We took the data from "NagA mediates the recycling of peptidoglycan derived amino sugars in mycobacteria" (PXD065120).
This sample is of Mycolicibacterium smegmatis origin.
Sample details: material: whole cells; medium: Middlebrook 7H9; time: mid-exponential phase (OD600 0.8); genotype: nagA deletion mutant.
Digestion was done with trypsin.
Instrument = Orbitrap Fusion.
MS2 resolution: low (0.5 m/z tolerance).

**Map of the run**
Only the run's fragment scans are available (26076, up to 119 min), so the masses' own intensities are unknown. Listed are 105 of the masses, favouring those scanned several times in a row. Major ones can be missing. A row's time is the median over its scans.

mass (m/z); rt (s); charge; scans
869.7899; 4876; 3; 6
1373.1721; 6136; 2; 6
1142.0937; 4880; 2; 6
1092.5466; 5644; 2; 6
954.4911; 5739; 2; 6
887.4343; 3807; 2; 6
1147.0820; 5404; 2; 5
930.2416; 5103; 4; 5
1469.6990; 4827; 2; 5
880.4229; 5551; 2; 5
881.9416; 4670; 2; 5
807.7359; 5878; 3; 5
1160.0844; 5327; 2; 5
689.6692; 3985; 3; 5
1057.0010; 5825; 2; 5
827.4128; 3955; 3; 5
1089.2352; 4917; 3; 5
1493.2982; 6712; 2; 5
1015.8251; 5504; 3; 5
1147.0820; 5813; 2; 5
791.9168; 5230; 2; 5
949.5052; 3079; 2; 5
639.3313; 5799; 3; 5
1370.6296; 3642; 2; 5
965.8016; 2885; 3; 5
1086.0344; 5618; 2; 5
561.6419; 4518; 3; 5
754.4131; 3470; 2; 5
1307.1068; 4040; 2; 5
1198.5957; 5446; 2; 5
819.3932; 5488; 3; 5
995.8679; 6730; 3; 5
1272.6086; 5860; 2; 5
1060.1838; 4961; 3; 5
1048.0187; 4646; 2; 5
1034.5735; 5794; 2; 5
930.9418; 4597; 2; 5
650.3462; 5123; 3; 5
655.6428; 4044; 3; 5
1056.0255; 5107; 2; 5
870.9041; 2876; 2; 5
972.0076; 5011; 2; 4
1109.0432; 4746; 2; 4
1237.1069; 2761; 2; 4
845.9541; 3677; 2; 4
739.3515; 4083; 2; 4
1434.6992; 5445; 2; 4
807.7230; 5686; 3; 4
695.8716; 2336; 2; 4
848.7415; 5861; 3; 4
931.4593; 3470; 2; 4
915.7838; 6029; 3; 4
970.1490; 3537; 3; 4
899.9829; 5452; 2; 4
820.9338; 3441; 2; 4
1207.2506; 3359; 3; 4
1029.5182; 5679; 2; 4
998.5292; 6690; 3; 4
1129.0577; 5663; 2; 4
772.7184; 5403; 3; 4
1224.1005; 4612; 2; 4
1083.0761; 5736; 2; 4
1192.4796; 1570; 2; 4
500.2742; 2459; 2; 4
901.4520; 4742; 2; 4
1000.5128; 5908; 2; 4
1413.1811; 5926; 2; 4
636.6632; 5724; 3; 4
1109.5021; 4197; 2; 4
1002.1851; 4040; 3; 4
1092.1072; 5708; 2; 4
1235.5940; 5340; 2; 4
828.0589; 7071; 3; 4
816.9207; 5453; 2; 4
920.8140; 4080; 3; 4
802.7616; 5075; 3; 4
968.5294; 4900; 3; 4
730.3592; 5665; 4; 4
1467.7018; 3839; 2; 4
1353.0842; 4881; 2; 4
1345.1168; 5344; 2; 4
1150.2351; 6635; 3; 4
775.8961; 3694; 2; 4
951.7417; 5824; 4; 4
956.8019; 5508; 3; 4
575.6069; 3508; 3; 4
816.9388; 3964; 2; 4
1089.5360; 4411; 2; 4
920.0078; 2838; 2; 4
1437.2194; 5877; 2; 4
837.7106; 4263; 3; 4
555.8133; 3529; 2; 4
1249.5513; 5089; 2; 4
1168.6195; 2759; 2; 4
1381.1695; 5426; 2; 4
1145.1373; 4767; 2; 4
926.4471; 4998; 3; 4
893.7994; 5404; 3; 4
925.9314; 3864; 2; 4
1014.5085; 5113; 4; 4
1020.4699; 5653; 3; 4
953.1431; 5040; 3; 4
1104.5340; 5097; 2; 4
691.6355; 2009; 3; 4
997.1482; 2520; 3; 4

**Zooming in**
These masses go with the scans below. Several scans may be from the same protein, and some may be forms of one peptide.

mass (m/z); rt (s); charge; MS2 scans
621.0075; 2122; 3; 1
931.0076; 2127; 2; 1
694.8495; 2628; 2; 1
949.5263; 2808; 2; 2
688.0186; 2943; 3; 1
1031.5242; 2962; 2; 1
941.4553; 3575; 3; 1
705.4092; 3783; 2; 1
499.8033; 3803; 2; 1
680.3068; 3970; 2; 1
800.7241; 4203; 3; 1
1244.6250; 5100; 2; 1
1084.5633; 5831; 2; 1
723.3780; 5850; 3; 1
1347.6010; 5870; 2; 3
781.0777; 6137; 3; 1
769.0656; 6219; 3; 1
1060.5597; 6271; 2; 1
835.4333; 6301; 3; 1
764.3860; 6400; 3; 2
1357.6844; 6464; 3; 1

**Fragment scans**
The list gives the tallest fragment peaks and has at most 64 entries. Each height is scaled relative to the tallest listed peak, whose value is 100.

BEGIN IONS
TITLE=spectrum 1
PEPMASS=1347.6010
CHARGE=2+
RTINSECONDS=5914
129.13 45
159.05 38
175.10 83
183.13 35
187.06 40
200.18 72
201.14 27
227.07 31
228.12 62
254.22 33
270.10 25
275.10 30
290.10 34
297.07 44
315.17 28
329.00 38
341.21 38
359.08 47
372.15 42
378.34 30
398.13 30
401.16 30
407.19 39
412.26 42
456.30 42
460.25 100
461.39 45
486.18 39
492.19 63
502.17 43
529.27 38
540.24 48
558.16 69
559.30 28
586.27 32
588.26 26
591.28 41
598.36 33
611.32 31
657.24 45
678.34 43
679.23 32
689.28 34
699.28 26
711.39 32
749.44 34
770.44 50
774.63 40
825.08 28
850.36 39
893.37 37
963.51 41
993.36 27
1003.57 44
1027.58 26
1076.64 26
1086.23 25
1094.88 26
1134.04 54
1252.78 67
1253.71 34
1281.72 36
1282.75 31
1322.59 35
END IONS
Proposed sequence: AGADGADVLVTDTWTSMGQENDGLDR, very high, 99%
Source protein: Ornithine carbamoyltransferase (argF, A0QYS8)
Fragment ions: 129.13: b2; 159.05: imm(W); 175.10: y1; 200.18: b3; 290.10: y2; 297.07: b4-H2O; 315.17: b4; 372.15: b5; 460.25: y4; 540.24: b7-H2O; 558.16: b7; 559.30: b7+i; 657.24: b8; 689.28: y6; 770.44: b9; 1003.57: y9; 1322.59: y12

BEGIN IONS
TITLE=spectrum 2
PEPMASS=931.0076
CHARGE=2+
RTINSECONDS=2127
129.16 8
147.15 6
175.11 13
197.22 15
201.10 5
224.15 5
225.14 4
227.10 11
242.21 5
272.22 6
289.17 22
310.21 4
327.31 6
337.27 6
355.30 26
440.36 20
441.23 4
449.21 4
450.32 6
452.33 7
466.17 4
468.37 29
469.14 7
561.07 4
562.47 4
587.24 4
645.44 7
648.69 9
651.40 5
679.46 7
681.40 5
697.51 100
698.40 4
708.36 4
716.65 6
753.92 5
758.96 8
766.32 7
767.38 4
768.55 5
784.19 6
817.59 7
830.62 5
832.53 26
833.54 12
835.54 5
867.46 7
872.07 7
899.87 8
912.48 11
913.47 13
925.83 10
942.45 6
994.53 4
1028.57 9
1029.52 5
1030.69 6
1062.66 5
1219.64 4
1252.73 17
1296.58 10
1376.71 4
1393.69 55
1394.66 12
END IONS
Proposed sequence: KLIIPPEQAYGPAGGGHR, very high, 99%
Source protein: Peptidyl-prolyl cis-trans isomerase (MSMEI_5515, I7FKY7)
Fragment ions: 175.11: y1; 224.15: b2-H2O; 242.21: b2; 327.31: a3; 337.27: b3-H2O; 355.30: b3; 440.36: a4; 450.32: b4-H2O; 466.17: y5-NH3; 468.37: b4; 645.44: b6-NH3; 648.69: y13^2; 651.40: y7; 697.51: y14^2; 708.36: y8; 753.92: y15^2; 942.45: y10; 1296.58: y13; 1376.71: y14-NH3; 1393.69: y14; 1394.66: y14+i

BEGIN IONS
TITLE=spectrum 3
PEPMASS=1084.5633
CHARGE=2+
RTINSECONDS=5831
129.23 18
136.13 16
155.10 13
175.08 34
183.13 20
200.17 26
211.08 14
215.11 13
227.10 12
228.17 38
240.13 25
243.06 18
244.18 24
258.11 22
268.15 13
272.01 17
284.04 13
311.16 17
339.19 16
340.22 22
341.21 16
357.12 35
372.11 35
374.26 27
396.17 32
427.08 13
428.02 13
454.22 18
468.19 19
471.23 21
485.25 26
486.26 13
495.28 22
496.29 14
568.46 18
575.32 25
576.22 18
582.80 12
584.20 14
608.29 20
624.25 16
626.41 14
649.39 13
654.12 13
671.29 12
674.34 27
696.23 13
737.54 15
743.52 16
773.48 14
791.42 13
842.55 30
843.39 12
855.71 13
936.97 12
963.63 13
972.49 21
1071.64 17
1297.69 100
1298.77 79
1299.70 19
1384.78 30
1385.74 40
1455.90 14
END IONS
Proposed sequence: INEQVEASPEVAQVVSALER, very high, 99%
Source protein: Conserved hypothetical alanine and leucine rich protein (MSMEI_2678, I7G7B0)
Fragment ions: 175.08: y1; 200.17: a2; 211.08: b2-NH3; 228.17: b2; 339.19: b3-H2O; 340.22: b3-NH3; 357.12: b3; 468.19: b4-NH3; 471.23: y4-NH3; 485.25: b4; 575.32: y5; 584.20: b5; 649.39: y12^2; 674.34: y6; 696.23: b6-NH3; 773.48: y7; 842.55: y16^2; 972.49: y9; 1071.64: y10; 1297.69: y12; 1298.77: y12+i; 1384.78: y13; 1455.90: y14

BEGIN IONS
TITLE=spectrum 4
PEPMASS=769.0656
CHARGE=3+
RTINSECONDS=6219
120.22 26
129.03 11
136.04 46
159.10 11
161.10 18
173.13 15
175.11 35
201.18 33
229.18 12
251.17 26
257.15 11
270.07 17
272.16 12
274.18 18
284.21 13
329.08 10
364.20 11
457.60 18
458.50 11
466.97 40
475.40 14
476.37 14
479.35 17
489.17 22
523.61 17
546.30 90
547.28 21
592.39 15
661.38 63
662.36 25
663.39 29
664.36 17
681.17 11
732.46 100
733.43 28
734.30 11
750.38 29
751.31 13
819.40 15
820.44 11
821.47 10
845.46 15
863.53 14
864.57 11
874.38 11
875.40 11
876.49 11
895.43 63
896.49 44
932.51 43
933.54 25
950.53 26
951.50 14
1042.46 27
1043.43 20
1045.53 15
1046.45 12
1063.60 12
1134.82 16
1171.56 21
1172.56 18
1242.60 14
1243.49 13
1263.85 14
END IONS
Proposed sequence: LHLDLASLSIAEFYADGGSAVR, very high, 99%
Source protein: Phosphoglycerate mutase (MSMEG_4305, A0R094)
Fragment ions: 120.22: imm(F); 136.04: imm(Y); 173.13: y3^2; 175.11: y1; 251.17: b2; 257.15: y2-NH3; 274.18: y2; 364.20: b3; 479.35: b4; 489.17: y5; 546.30: y6; 547.28: y6+i; 592.39: b5; 661.38: y7; 662.36: y7+i; 663.39: b6; 732.46: y8; 733.43: y8+i; 750.38: b7; 751.31: b7+i; 845.46: b8-H2O; 863.53: b8; 895.43: y9; 896.49: y9+i; 932.51: b9-H2O; 933.54: b9-H2O+i; 950.53: b9; 951.50: b9+i; 1042.46: y10; 1043.43: y10+i; 1045.53: b10-H2O; 1046.45: b10-H2O+i; 1063.60: b10; 1171.56: y11; 1172.56: y11+i; 1242.60: y12; 1243.49: y12+i

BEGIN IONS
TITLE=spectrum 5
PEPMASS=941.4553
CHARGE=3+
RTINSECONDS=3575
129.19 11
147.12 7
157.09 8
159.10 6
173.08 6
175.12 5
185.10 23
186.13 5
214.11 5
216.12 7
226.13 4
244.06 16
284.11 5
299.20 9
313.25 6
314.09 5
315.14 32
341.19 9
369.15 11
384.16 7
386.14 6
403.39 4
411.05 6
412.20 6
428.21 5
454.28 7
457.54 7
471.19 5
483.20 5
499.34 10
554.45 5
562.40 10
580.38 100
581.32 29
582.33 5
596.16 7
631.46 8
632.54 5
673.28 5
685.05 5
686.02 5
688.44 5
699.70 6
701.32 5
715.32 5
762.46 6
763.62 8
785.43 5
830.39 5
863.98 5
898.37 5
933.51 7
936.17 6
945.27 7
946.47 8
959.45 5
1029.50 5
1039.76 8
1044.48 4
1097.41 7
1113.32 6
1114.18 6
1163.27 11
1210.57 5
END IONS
Proposed sequence: LANEAMDAAAGIAVPDKASESDDPPAPAK, high, 90%
Source protein: Phosphoglycerate mutase (MSMEG_4305, A0R094)
Fragment ions: 129.19: y1-H2O; 147.12: y1; 157.09: a2; 185.10: b2; 299.20: b3; 315.14: y3; 369.15: y4-NH3; 428.21: b4; 499.34: b5; 562.40: y6-H2O; 580.38: y6; 581.32: y6+i; 1039.76: y22^2

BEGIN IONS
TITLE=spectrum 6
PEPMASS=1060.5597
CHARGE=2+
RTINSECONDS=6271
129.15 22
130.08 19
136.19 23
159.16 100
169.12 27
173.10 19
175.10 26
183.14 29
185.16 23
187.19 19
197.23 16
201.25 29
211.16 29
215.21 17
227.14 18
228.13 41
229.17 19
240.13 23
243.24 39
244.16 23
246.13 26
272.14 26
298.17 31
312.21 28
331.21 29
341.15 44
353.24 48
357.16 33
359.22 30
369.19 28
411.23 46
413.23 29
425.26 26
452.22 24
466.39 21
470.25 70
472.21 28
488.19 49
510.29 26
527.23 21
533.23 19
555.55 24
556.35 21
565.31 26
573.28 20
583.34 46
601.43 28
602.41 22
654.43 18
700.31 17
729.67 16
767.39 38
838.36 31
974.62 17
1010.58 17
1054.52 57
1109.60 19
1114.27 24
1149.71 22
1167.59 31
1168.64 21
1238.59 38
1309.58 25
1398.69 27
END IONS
Proposed sequence: TGSLELPLAALSEAGAEVYTK, very high, 99%
Source protein: Conserved hypothetical alanine and leucine rich protein (MSMEI_2678, I7G7B0)
Fragment ions: 129.15: y1-H2O; 136.19: imm(Y); 159.16: b2; 228.13: b3-H2O; 246.13: b3; 331.21: a4; 341.15: b4-H2O; 359.22: b4; 411.23: y3; 470.25: b5-H2O; 488.19: b5; 510.29: y4; 573.28: a6; 583.34: b6-H2O; 601.43: b6; 767.39: y7; 838.36: y8; 1054.52: y10; 1167.59: y11; 1168.64: y11+i; 1238.59: y12; 1309.58: y13

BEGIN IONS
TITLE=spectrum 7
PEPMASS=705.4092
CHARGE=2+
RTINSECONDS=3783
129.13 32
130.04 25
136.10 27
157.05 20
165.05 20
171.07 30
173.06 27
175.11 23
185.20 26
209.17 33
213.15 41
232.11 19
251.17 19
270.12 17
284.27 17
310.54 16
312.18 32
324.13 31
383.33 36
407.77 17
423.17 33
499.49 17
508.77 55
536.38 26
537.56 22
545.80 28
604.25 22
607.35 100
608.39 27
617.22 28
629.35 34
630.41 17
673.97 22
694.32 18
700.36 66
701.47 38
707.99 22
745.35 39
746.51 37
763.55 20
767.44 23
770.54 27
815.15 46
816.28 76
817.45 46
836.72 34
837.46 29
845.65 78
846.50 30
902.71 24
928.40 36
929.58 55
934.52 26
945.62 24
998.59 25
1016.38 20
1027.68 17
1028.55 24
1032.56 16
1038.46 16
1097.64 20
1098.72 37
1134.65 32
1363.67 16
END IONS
Proposed sequence: VLVAVLDAPQTAGR, very high, 99%
Source protein: NAD dependent epimerase/dehydratase family protein (MSMEG_2941, A0QWH2)
Fragment ions: 157.05: y1-H2O; 175.11: y1; 185.20: a2; 213.15: b2; 232.11: y2; 284.27: a3; 312.18: b3; 383.33: b4; 629.35: y6; 630.41: y6+i; 700.36: y7; 701.47: y7+i; 763.55: b8-H2O; 815.15: y8; 928.40: y9; 1027.68: y10; 1098.72: y11

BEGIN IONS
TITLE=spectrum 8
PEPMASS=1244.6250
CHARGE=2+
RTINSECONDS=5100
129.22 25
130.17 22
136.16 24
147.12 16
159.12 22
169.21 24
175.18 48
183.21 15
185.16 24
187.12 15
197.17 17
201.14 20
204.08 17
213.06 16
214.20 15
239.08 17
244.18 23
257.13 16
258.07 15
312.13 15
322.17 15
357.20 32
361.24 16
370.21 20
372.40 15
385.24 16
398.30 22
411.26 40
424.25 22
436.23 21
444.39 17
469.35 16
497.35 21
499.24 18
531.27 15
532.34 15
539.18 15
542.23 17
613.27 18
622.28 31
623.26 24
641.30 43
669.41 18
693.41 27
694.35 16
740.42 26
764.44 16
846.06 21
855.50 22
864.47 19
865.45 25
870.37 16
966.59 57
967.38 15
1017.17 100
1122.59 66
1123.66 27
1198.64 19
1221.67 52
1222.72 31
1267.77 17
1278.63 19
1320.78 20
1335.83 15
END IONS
Proposed sequence: AGDSGGPVVDGAGQVVGVTTAASVNFR, very high, 99%
Source protein: Serine protease PepA (MSMEI_6124, I7GGA6)
Fragment ions: 129.22: b2; 175.18: y1; 244.18: b3; 322.17: y2; 370.21: b5-H2O; 436.23: y3; 542.23: b7; 613.27: a8; 622.28: y5; 641.30: b8; 693.41: y6; 740.42: b9; 764.44: y7; 855.50: b10; 865.45: y8; 966.59: y9; 1122.59: y11; 1123.66: y11+i; 1221.67: y12; 1222.72: y12+i; 1267.77: b15; 1320.78: y13

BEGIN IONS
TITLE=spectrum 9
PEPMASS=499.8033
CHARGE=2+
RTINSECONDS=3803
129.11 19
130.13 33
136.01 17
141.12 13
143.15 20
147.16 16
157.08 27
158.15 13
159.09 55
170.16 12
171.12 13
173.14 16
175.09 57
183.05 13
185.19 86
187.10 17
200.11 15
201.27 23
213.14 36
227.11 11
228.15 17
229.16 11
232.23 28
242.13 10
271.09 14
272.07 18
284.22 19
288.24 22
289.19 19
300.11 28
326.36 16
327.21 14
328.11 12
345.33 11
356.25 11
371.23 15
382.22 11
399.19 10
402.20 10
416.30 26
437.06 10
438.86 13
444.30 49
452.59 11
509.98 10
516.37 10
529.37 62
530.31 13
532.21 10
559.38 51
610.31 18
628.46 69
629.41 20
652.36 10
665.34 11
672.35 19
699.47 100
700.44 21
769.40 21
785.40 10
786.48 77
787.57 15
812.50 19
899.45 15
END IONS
Proposed sequence: ADIAVLQLR, very high, 99%
Source protein: Serine protease PepA (MSMEI_6124, I7GGA6)
Fragment ions: 159.09: a2; 175.09: y1; 187.10: b2; 288.24: y2; 300.11: b3; 371.23: b4; 416.30: y3; 529.37: y4; 530.31: y4+i; 628.46: y5; 629.41: y5+i; 699.47: y6; 700.44: y6+i; 812.50: y7

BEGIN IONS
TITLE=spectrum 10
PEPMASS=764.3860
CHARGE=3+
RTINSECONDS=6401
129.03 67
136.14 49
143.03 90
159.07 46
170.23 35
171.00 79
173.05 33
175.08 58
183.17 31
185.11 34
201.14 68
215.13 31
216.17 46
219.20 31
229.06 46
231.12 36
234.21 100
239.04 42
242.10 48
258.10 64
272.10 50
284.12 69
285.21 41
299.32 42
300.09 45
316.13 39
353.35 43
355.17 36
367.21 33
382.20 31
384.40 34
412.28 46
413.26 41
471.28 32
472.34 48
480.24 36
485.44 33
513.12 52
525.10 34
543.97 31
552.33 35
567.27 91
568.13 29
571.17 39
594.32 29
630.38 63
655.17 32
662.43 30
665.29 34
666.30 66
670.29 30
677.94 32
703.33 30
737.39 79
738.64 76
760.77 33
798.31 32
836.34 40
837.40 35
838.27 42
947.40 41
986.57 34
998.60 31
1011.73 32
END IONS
Proposed sequence: GLIAGLEAAAETGATEVAVSMDSK, very high, 99%
Source protein: Phosphoglycerate mutase (MSMEG_4305, A0R094)
Fragment ions: 234.21: y2; 284.12: b3 or y5^2; 355.17: b4; 412.28: b5; 480.24: y4; 567.27: y5; 568.13: y5+i; 666.30: y6; 737.39: y7; 836.34: y8

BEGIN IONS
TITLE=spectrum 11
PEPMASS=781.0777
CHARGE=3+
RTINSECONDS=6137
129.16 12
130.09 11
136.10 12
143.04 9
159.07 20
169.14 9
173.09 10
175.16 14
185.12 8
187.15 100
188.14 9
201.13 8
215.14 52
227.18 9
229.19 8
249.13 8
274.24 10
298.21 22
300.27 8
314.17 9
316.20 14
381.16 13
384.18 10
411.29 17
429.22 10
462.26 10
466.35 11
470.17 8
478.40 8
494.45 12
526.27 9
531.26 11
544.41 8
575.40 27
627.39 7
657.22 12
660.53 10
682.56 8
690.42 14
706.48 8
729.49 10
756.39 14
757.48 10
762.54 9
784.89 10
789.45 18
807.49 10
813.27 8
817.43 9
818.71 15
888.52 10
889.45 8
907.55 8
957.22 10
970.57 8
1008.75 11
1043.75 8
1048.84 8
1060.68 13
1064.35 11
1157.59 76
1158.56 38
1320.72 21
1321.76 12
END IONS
Proposed sequence: TLTLVLDQHYPGDVVDLTWR, very high, 99%
Source protein: Serine protease PepA (MSMEI_6124, I7GGA6)
Fragment ions: 136.10: imm(Y); 159.07: imm(W); 175.16: y1; 187.15: a2; 215.14: b2; 298.21: b3-H2O; 316.20: b3; 411.29: b4-H2O; 429.22: b4; 462.26: y3; 575.40: y4; 690.42: y5; 729.49: y12^2; 756.39: b7; 789.45: y6; 817.43: b15-H2O^2; 888.52: y7; 907.55: y15^2; 957.22: y16^2; 1060.68: y9; 1064.35: y18^2; 1157.59: y10; 1158.56: y10+i; 1320.72: y11; 1321.76: y11+i

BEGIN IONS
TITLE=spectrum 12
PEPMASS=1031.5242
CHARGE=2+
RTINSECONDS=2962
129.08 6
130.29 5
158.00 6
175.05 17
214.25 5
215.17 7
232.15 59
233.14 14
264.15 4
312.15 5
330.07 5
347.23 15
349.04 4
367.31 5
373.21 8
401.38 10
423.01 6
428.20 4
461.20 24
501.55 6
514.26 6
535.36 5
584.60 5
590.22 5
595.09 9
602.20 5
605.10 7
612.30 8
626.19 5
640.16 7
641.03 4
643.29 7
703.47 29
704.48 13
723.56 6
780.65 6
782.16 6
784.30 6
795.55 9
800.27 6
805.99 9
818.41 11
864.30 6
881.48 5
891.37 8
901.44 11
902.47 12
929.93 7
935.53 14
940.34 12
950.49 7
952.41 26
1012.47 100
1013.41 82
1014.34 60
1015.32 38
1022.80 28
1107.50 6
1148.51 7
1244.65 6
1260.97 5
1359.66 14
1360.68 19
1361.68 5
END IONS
Proposed sequence: STQLGREETLEDTGAVLSR, high, 90%
Source protein: Ornithine carbamoyltransferase (argF, A0QYS8)
Fragment ions: 158.00: y1-NH3; 175.05: y1; 626.19: b6-NH3; 643.29: b6; 703.47: y7; 704.48: y7+i; 818.41: y8; 901.44: b8; 1022.80: precursor-H2O^2; 1244.65: b11; 1359.66: b12

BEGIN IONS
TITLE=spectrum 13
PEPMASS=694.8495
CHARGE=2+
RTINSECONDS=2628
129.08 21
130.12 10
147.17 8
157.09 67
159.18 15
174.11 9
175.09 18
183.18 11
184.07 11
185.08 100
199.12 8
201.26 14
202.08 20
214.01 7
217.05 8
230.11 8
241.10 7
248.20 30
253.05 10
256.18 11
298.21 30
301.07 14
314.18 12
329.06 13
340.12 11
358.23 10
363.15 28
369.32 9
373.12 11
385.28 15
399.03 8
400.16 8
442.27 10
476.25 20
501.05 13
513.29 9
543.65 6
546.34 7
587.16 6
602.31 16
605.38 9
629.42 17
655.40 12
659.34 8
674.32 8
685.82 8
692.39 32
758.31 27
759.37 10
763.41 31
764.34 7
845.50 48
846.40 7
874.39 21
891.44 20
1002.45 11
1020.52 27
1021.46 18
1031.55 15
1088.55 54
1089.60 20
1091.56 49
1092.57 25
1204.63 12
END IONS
Proposed sequence: NSVGWSGVTGAPTR, very high, 99%
Source protein: Phosphoglycerate mutase (MSMEG_4305, A0R094)
Fragment ions: 157.09: y1-H2O; 159.18: imm(W); 174.11: a2; 175.09: y1; 184.07: b2-H2O; 185.08: b2-NH3; 202.08: b2; 301.07: b3; 340.12: b4-H2O; 358.23: b4; 373.12: y3; 602.31: y6; 685.82: precursor-H2O^2; 758.31: y8; 759.37: y8+i; 845.50: y9; 846.40: y9+i; 1031.55: y10; 1088.55: y11; 1089.60: y11+i

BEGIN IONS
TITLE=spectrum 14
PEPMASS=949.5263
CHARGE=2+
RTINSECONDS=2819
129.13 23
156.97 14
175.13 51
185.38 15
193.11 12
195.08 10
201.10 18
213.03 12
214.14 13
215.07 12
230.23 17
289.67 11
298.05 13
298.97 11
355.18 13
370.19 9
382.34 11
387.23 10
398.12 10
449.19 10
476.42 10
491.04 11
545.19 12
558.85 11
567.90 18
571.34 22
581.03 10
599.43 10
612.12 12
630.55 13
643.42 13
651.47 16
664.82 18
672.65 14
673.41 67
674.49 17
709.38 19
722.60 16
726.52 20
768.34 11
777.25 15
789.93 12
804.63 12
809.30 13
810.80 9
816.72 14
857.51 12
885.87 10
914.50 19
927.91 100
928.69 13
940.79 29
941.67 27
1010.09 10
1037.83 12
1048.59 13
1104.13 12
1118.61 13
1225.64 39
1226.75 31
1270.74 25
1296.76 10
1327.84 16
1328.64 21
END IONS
Proposed sequence: TTIVRPGGLTNDAGTGLVR, high, 90%
Source protein: NAD dependent epimerase/dehydratase family protein (MSMEG_2941, A0QWH2)
Fragment ions: 175.13: y1 or a2; 387.23: y3 or a4; 558.85: y11^2; 571.34: b5; 651.47: b6-NH3; 673.41: y7; 674.49: y7+i; 940.79: precursor-H2O^2; 1225.64: b12; 1226.75: b12+i; 1296.76: b13; 1327.84: y14

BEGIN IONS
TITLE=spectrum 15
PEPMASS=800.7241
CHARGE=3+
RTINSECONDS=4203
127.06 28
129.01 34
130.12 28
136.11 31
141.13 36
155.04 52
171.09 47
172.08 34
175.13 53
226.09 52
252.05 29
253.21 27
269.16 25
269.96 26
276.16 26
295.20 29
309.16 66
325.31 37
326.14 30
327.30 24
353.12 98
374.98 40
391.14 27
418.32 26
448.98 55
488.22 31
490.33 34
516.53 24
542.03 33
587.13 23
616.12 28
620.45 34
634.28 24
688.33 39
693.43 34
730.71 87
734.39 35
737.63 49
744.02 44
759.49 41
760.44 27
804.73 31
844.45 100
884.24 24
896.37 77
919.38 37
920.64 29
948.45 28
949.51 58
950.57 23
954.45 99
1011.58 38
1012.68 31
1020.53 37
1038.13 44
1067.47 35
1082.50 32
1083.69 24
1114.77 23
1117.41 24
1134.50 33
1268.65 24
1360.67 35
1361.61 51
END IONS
Proposed sequence: GNPGPAGYGAVVYDADHATVLAER, very high, 99%
Source protein: Phosphoglycerate mutase (MSMEG_4305, A0R094)
Fragment ions: 136.11: imm(Y); 175.13: y1; 252.05: b3-NH3; 269.16: b3; 276.16: b7^2; 374.98: y3; 488.22: y4; 587.13: y5; 688.33: y6; 730.71: y13^2; 744.02: y22^3 or b16-H2O^2; 759.49: y7; 896.37: y8; 954.45: y18^2; 1011.58: y9; 1012.68: y9+i; 1038.13: y20^2; 1082.50: y10; 1083.69: y10+i; 1360.67: y12

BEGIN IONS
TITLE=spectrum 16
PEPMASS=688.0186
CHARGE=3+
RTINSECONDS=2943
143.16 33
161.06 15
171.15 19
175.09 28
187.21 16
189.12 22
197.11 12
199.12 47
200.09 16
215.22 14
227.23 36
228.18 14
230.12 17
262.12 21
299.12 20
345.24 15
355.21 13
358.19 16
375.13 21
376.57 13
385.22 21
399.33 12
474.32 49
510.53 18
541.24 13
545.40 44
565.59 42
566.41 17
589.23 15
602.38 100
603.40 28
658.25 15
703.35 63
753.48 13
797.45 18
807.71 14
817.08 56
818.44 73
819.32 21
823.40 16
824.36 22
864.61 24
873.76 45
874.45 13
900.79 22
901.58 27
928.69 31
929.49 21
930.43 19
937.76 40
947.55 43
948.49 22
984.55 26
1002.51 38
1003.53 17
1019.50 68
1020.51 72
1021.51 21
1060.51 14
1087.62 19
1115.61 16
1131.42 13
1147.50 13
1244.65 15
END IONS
The same neutral mass as scan 12, at another charge and at about the same time. Shared peaks include scan 12's b11, y1, y7 and y8.
Proposed sequence: STQLGREETLEDTGAVLSR, very high, 99%
Source protein: Ornithine carbamoyltransferase (argF, A0QYS8)
Fragment ions: 161.06: a2; 171.15: b2-H2O; 175.09: y1; 189.12: b2; 262.12: y2; 299.12: b3-H2O; 358.19: y3-NH3; 375.13: y3; 474.32: y4; 545.40: y5; 602.38: y6; 603.40: y6+i; 703.35: y7; 817.08: y15^2; 818.44: y8; 819.32: y8+i; 864.61: y16-H2O^2; 873.76: y16^2; 928.69: y17-H2O^2; 937.76: y17^2; 947.55: y9; 948.49: y9+i; 1002.51: b9; 1003.53: b9+i; 1060.51: y10; 1115.61: b10; 1244.65: b11

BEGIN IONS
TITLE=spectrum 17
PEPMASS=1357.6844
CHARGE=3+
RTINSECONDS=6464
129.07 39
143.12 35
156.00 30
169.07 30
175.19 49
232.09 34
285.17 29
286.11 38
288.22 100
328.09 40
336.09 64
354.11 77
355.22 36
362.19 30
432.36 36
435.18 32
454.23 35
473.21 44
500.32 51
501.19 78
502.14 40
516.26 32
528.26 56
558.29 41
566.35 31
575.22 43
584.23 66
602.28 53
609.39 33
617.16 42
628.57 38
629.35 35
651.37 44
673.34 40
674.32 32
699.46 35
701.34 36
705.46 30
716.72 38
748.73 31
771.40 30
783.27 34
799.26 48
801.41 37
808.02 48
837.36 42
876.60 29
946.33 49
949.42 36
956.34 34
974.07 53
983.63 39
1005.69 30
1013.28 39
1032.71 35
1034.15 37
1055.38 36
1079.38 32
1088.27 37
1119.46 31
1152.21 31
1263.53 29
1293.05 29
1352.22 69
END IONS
Proposed sequence: TDHFTAYEEPELNLYALHDTVGTPFLLLAGLEPDLR, high, 90%
Source protein: Conserved hypothetical alanine and leucine rich protein (MSMEI_2678, I7G7B0)
Fragment ions: 175.19: y1; 288.22: y2; 354.11: b3; 500.32: y4; 501.19: b4; 584.23: b5-H2O; 602.28: b5; 629.35: y5; 673.34: b6; 983.63: y9; 1032.71: y19^2

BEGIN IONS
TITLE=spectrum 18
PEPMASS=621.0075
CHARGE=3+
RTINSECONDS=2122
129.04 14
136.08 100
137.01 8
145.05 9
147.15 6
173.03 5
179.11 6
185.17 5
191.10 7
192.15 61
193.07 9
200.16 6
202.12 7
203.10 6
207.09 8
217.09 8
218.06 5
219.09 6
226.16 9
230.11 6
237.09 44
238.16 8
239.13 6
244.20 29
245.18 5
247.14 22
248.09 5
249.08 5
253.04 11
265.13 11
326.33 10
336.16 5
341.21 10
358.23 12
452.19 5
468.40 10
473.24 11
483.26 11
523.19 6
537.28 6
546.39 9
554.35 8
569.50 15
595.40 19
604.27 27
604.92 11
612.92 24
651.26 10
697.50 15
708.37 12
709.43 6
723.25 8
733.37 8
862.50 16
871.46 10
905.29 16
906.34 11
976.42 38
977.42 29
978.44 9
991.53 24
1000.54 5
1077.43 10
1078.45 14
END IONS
Same neutral mass as scan 2, at another charge and at about the same time. The peaks in common include scan 2's b4, y7, y8 and y14^2.
Proposed sequence: KLIIPPEQAYGPAGGGHR, high, 90%
Source protein: Peptidyl-prolyl cis-trans isomerase (MSMEI_5515, I7FKY7)
Fragment ions: 136.08: imm(Y); 185.17: y3^2; 326.33: y7^2; 468.40: b4; 483.26: y5; 554.35: y6; 651.26: y7; 697.50: y14^2; 708.37: y8; 709.43: y8+i; 871.46: y9

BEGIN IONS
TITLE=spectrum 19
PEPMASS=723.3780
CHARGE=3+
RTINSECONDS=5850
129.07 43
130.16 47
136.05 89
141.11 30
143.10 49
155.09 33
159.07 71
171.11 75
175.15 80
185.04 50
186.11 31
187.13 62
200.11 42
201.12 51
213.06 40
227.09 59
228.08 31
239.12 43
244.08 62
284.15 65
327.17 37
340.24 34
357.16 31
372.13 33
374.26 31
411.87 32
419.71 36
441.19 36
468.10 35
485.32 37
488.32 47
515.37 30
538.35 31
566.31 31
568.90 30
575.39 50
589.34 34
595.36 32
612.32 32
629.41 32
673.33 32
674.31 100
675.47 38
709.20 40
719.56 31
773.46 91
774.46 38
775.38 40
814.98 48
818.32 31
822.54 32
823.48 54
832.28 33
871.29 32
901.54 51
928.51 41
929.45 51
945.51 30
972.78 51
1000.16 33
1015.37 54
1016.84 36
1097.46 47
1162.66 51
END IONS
The same neutral mass as scan 3, at another charge and at about the same time. Recurring here: that scan's b3, b4, y1, y5, y6 and y7.
Proposed sequence: INEQVEASPEVAQVVSALER, very high, 99%
Source protein: Conserved hypothetical alanine and leucine rich protein (MSMEI_2678, I7G7B0)
Fragment ions: 175.15: y1; 200.11: a2; 357.16: b3; 485.32: b4; 488.32: y4; 575.39: y5; 674.31: y6; 675.47: y6+i; 773.46: y7; 774.46: y7+i; 901.54: y8; 1097.46: b10

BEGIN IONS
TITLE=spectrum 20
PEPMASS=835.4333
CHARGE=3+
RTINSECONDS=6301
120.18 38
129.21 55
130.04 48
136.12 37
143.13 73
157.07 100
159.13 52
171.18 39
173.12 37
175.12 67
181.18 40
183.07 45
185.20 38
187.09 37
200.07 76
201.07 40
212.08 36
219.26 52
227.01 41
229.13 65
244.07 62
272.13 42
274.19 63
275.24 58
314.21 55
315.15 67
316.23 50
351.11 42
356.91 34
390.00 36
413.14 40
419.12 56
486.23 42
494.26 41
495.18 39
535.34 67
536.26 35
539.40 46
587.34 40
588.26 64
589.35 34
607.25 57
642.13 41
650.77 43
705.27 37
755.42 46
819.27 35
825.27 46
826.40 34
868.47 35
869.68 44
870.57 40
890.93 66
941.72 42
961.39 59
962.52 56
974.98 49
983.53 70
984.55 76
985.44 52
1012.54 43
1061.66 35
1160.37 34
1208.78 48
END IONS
Proposed sequence: QPGIDLGADEVMAFVAGQVAPYKK, high, 90%
Source protein: 4-coumarate CoA ligase (MSMEI_2300, I7FB52)
Fragment ions: 120.18: imm(F); 136.12: imm(Y); 535.34: y4; 705.27: y6 or y13^2; 755.42: y14^2; 961.39: y9

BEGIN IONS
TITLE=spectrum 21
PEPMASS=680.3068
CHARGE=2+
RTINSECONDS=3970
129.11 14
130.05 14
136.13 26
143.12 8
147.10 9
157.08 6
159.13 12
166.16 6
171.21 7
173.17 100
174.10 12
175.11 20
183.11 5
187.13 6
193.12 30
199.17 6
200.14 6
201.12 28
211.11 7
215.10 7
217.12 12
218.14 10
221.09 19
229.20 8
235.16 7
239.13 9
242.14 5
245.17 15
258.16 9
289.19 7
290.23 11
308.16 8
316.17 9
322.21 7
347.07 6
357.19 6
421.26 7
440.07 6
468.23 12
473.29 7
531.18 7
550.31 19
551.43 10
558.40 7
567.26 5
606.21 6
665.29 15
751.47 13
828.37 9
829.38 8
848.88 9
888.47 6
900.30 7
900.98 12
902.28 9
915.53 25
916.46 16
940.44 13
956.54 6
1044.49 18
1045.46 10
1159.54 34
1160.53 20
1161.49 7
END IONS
Proposed sequence: SLDESYDEVFR, very high, 99%
Source protein: NAD dependent epimerase/dehydratase family protein (MSMEG_2941, A0QWH2)
Fragment ions: 136.13: imm(Y); 157.08: y1-H2O; 173.17: a2; 175.11: y1; 183.11: b2-H2O; 201.12: b2; 316.17: b3; 322.21: y2; 421.26: y3; 550.31: y4; 665.29: y5; 828.37: y6; 915.53: y7; 916.46: y7+i; 1044.49: y8; 1045.46: y8+i; 1159.54: y9; 1160.53: y9+i

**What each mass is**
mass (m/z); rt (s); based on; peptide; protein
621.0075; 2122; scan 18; KLIIPPEQAYGPAGGGHR; Peptidyl-prolyl cis-trans isomerase (I7FKY7)
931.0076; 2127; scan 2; KLIIPPEQAYGPAGGGHR; Peptidyl-prolyl cis-trans isomerase (I7FKY7)
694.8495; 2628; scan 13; NSVGWSGVTGAPTR; Phosphoglycerate mutase (A0R094)
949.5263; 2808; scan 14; TTIVRPGGLTNDAGTGLVR; NAD dependent epimerase/dehydratase family protein (A0QWH2)
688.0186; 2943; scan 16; STQLGREETLEDTGAVLSR; argF
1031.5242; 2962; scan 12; STQLGREETLEDTGAVLSR; argF
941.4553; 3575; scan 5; LANEAMDAAAGIAVPDKASESDDPPAPAK; Phosphoglycerate mutase (A0R094)
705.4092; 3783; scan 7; VLVAVLDAPQTAGR; NAD dependent epimerase/dehydratase family protein (A0QWH2)
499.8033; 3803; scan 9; ADIAVLQLR; Serine protease PepA (I7GGA6)
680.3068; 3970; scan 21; SLDESYDEVFR; NAD dependent epimerase/dehydratase family protein (A0QWH2)
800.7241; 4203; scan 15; GNPGPAGYGAVVYDADHATVLAER; Phosphoglycerate mutase (A0R094)
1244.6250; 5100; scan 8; AGDSGGPVVDGAGQVVGVTTAASVNFR; Serine protease PepA (I7GGA6)
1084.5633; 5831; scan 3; INEQVEASPEVAQVVSALER; Conserved hypothetical alanine and leucine rich protein (I7G7B0)
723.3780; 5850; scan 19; INEQVEASPEVAQVVSALER; Conserved hypothetical alanine and leucine rich protein (I7G7B0)
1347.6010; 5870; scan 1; AGADGADVLVTDTWTSMGQENDGLDR; argF
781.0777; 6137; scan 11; TLTLVLDQHYPGDVVDLTWR; Serine protease PepA (I7GGA6)
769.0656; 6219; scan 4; LHLDLASLSIAEFYADGGSAVR; Phosphoglycerate mutase (A0R094)
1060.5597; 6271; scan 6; TGSLELPLAALSEAGAEVYTK; Conserved hypothetical alanine and leucine rich protein (I7G7B0)
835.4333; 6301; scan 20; QPGIDLGADEVMAFVAGQVAPYKK; 4-coumarate CoA ligase (I7FB52)
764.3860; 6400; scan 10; GLIAGLEAAAETGATEVAVSMDSK; Phosphoglycerate mutase (A0R094)
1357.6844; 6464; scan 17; TDHFTAYEEPELNLYALHDTVGTPFLLLAGLEPDLR; Conserved hypothetical alanine and leucine rich protein (I7G7B0)

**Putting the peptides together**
- Scans 1, 12 and 16: 2 peptides of Ornithine carbamoyltransferase (argF, A0QYS8). These scans cover residues 75-93 and 213-238 of its 307 residues.
- Scans 3, 6, 17 and 19: 3 peptides of Conserved hypothetical alanine and leucine rich protein (MSMEI_2678, I7G7B0). These scans cover residues 90-125 and 234-274 of its 348 residues.
- Scans 4, 5, 10, 13 and 15: 5 peptides of Phosphoglycerate mutase (MSMEG_4305, A0R094). These scans cover residues 13-36, 52-75, 125-167 and 336-357 of its 365 residues.
- Scans 7, 14 and 21: 3 peptides of NAD dependent epimerase/dehydratase family protein (MSMEG_2941, A0QWH2). These scans cover residues 120-130, 151-169 and 187-200 of its 216 residues.
- Scans 8, 9 and 11: 3 peptides of Serine protease PepA (MSMEI_6124, I7GGA6). These scans cover residues 124-132, 206-232 and 320-339 of its 356 residues.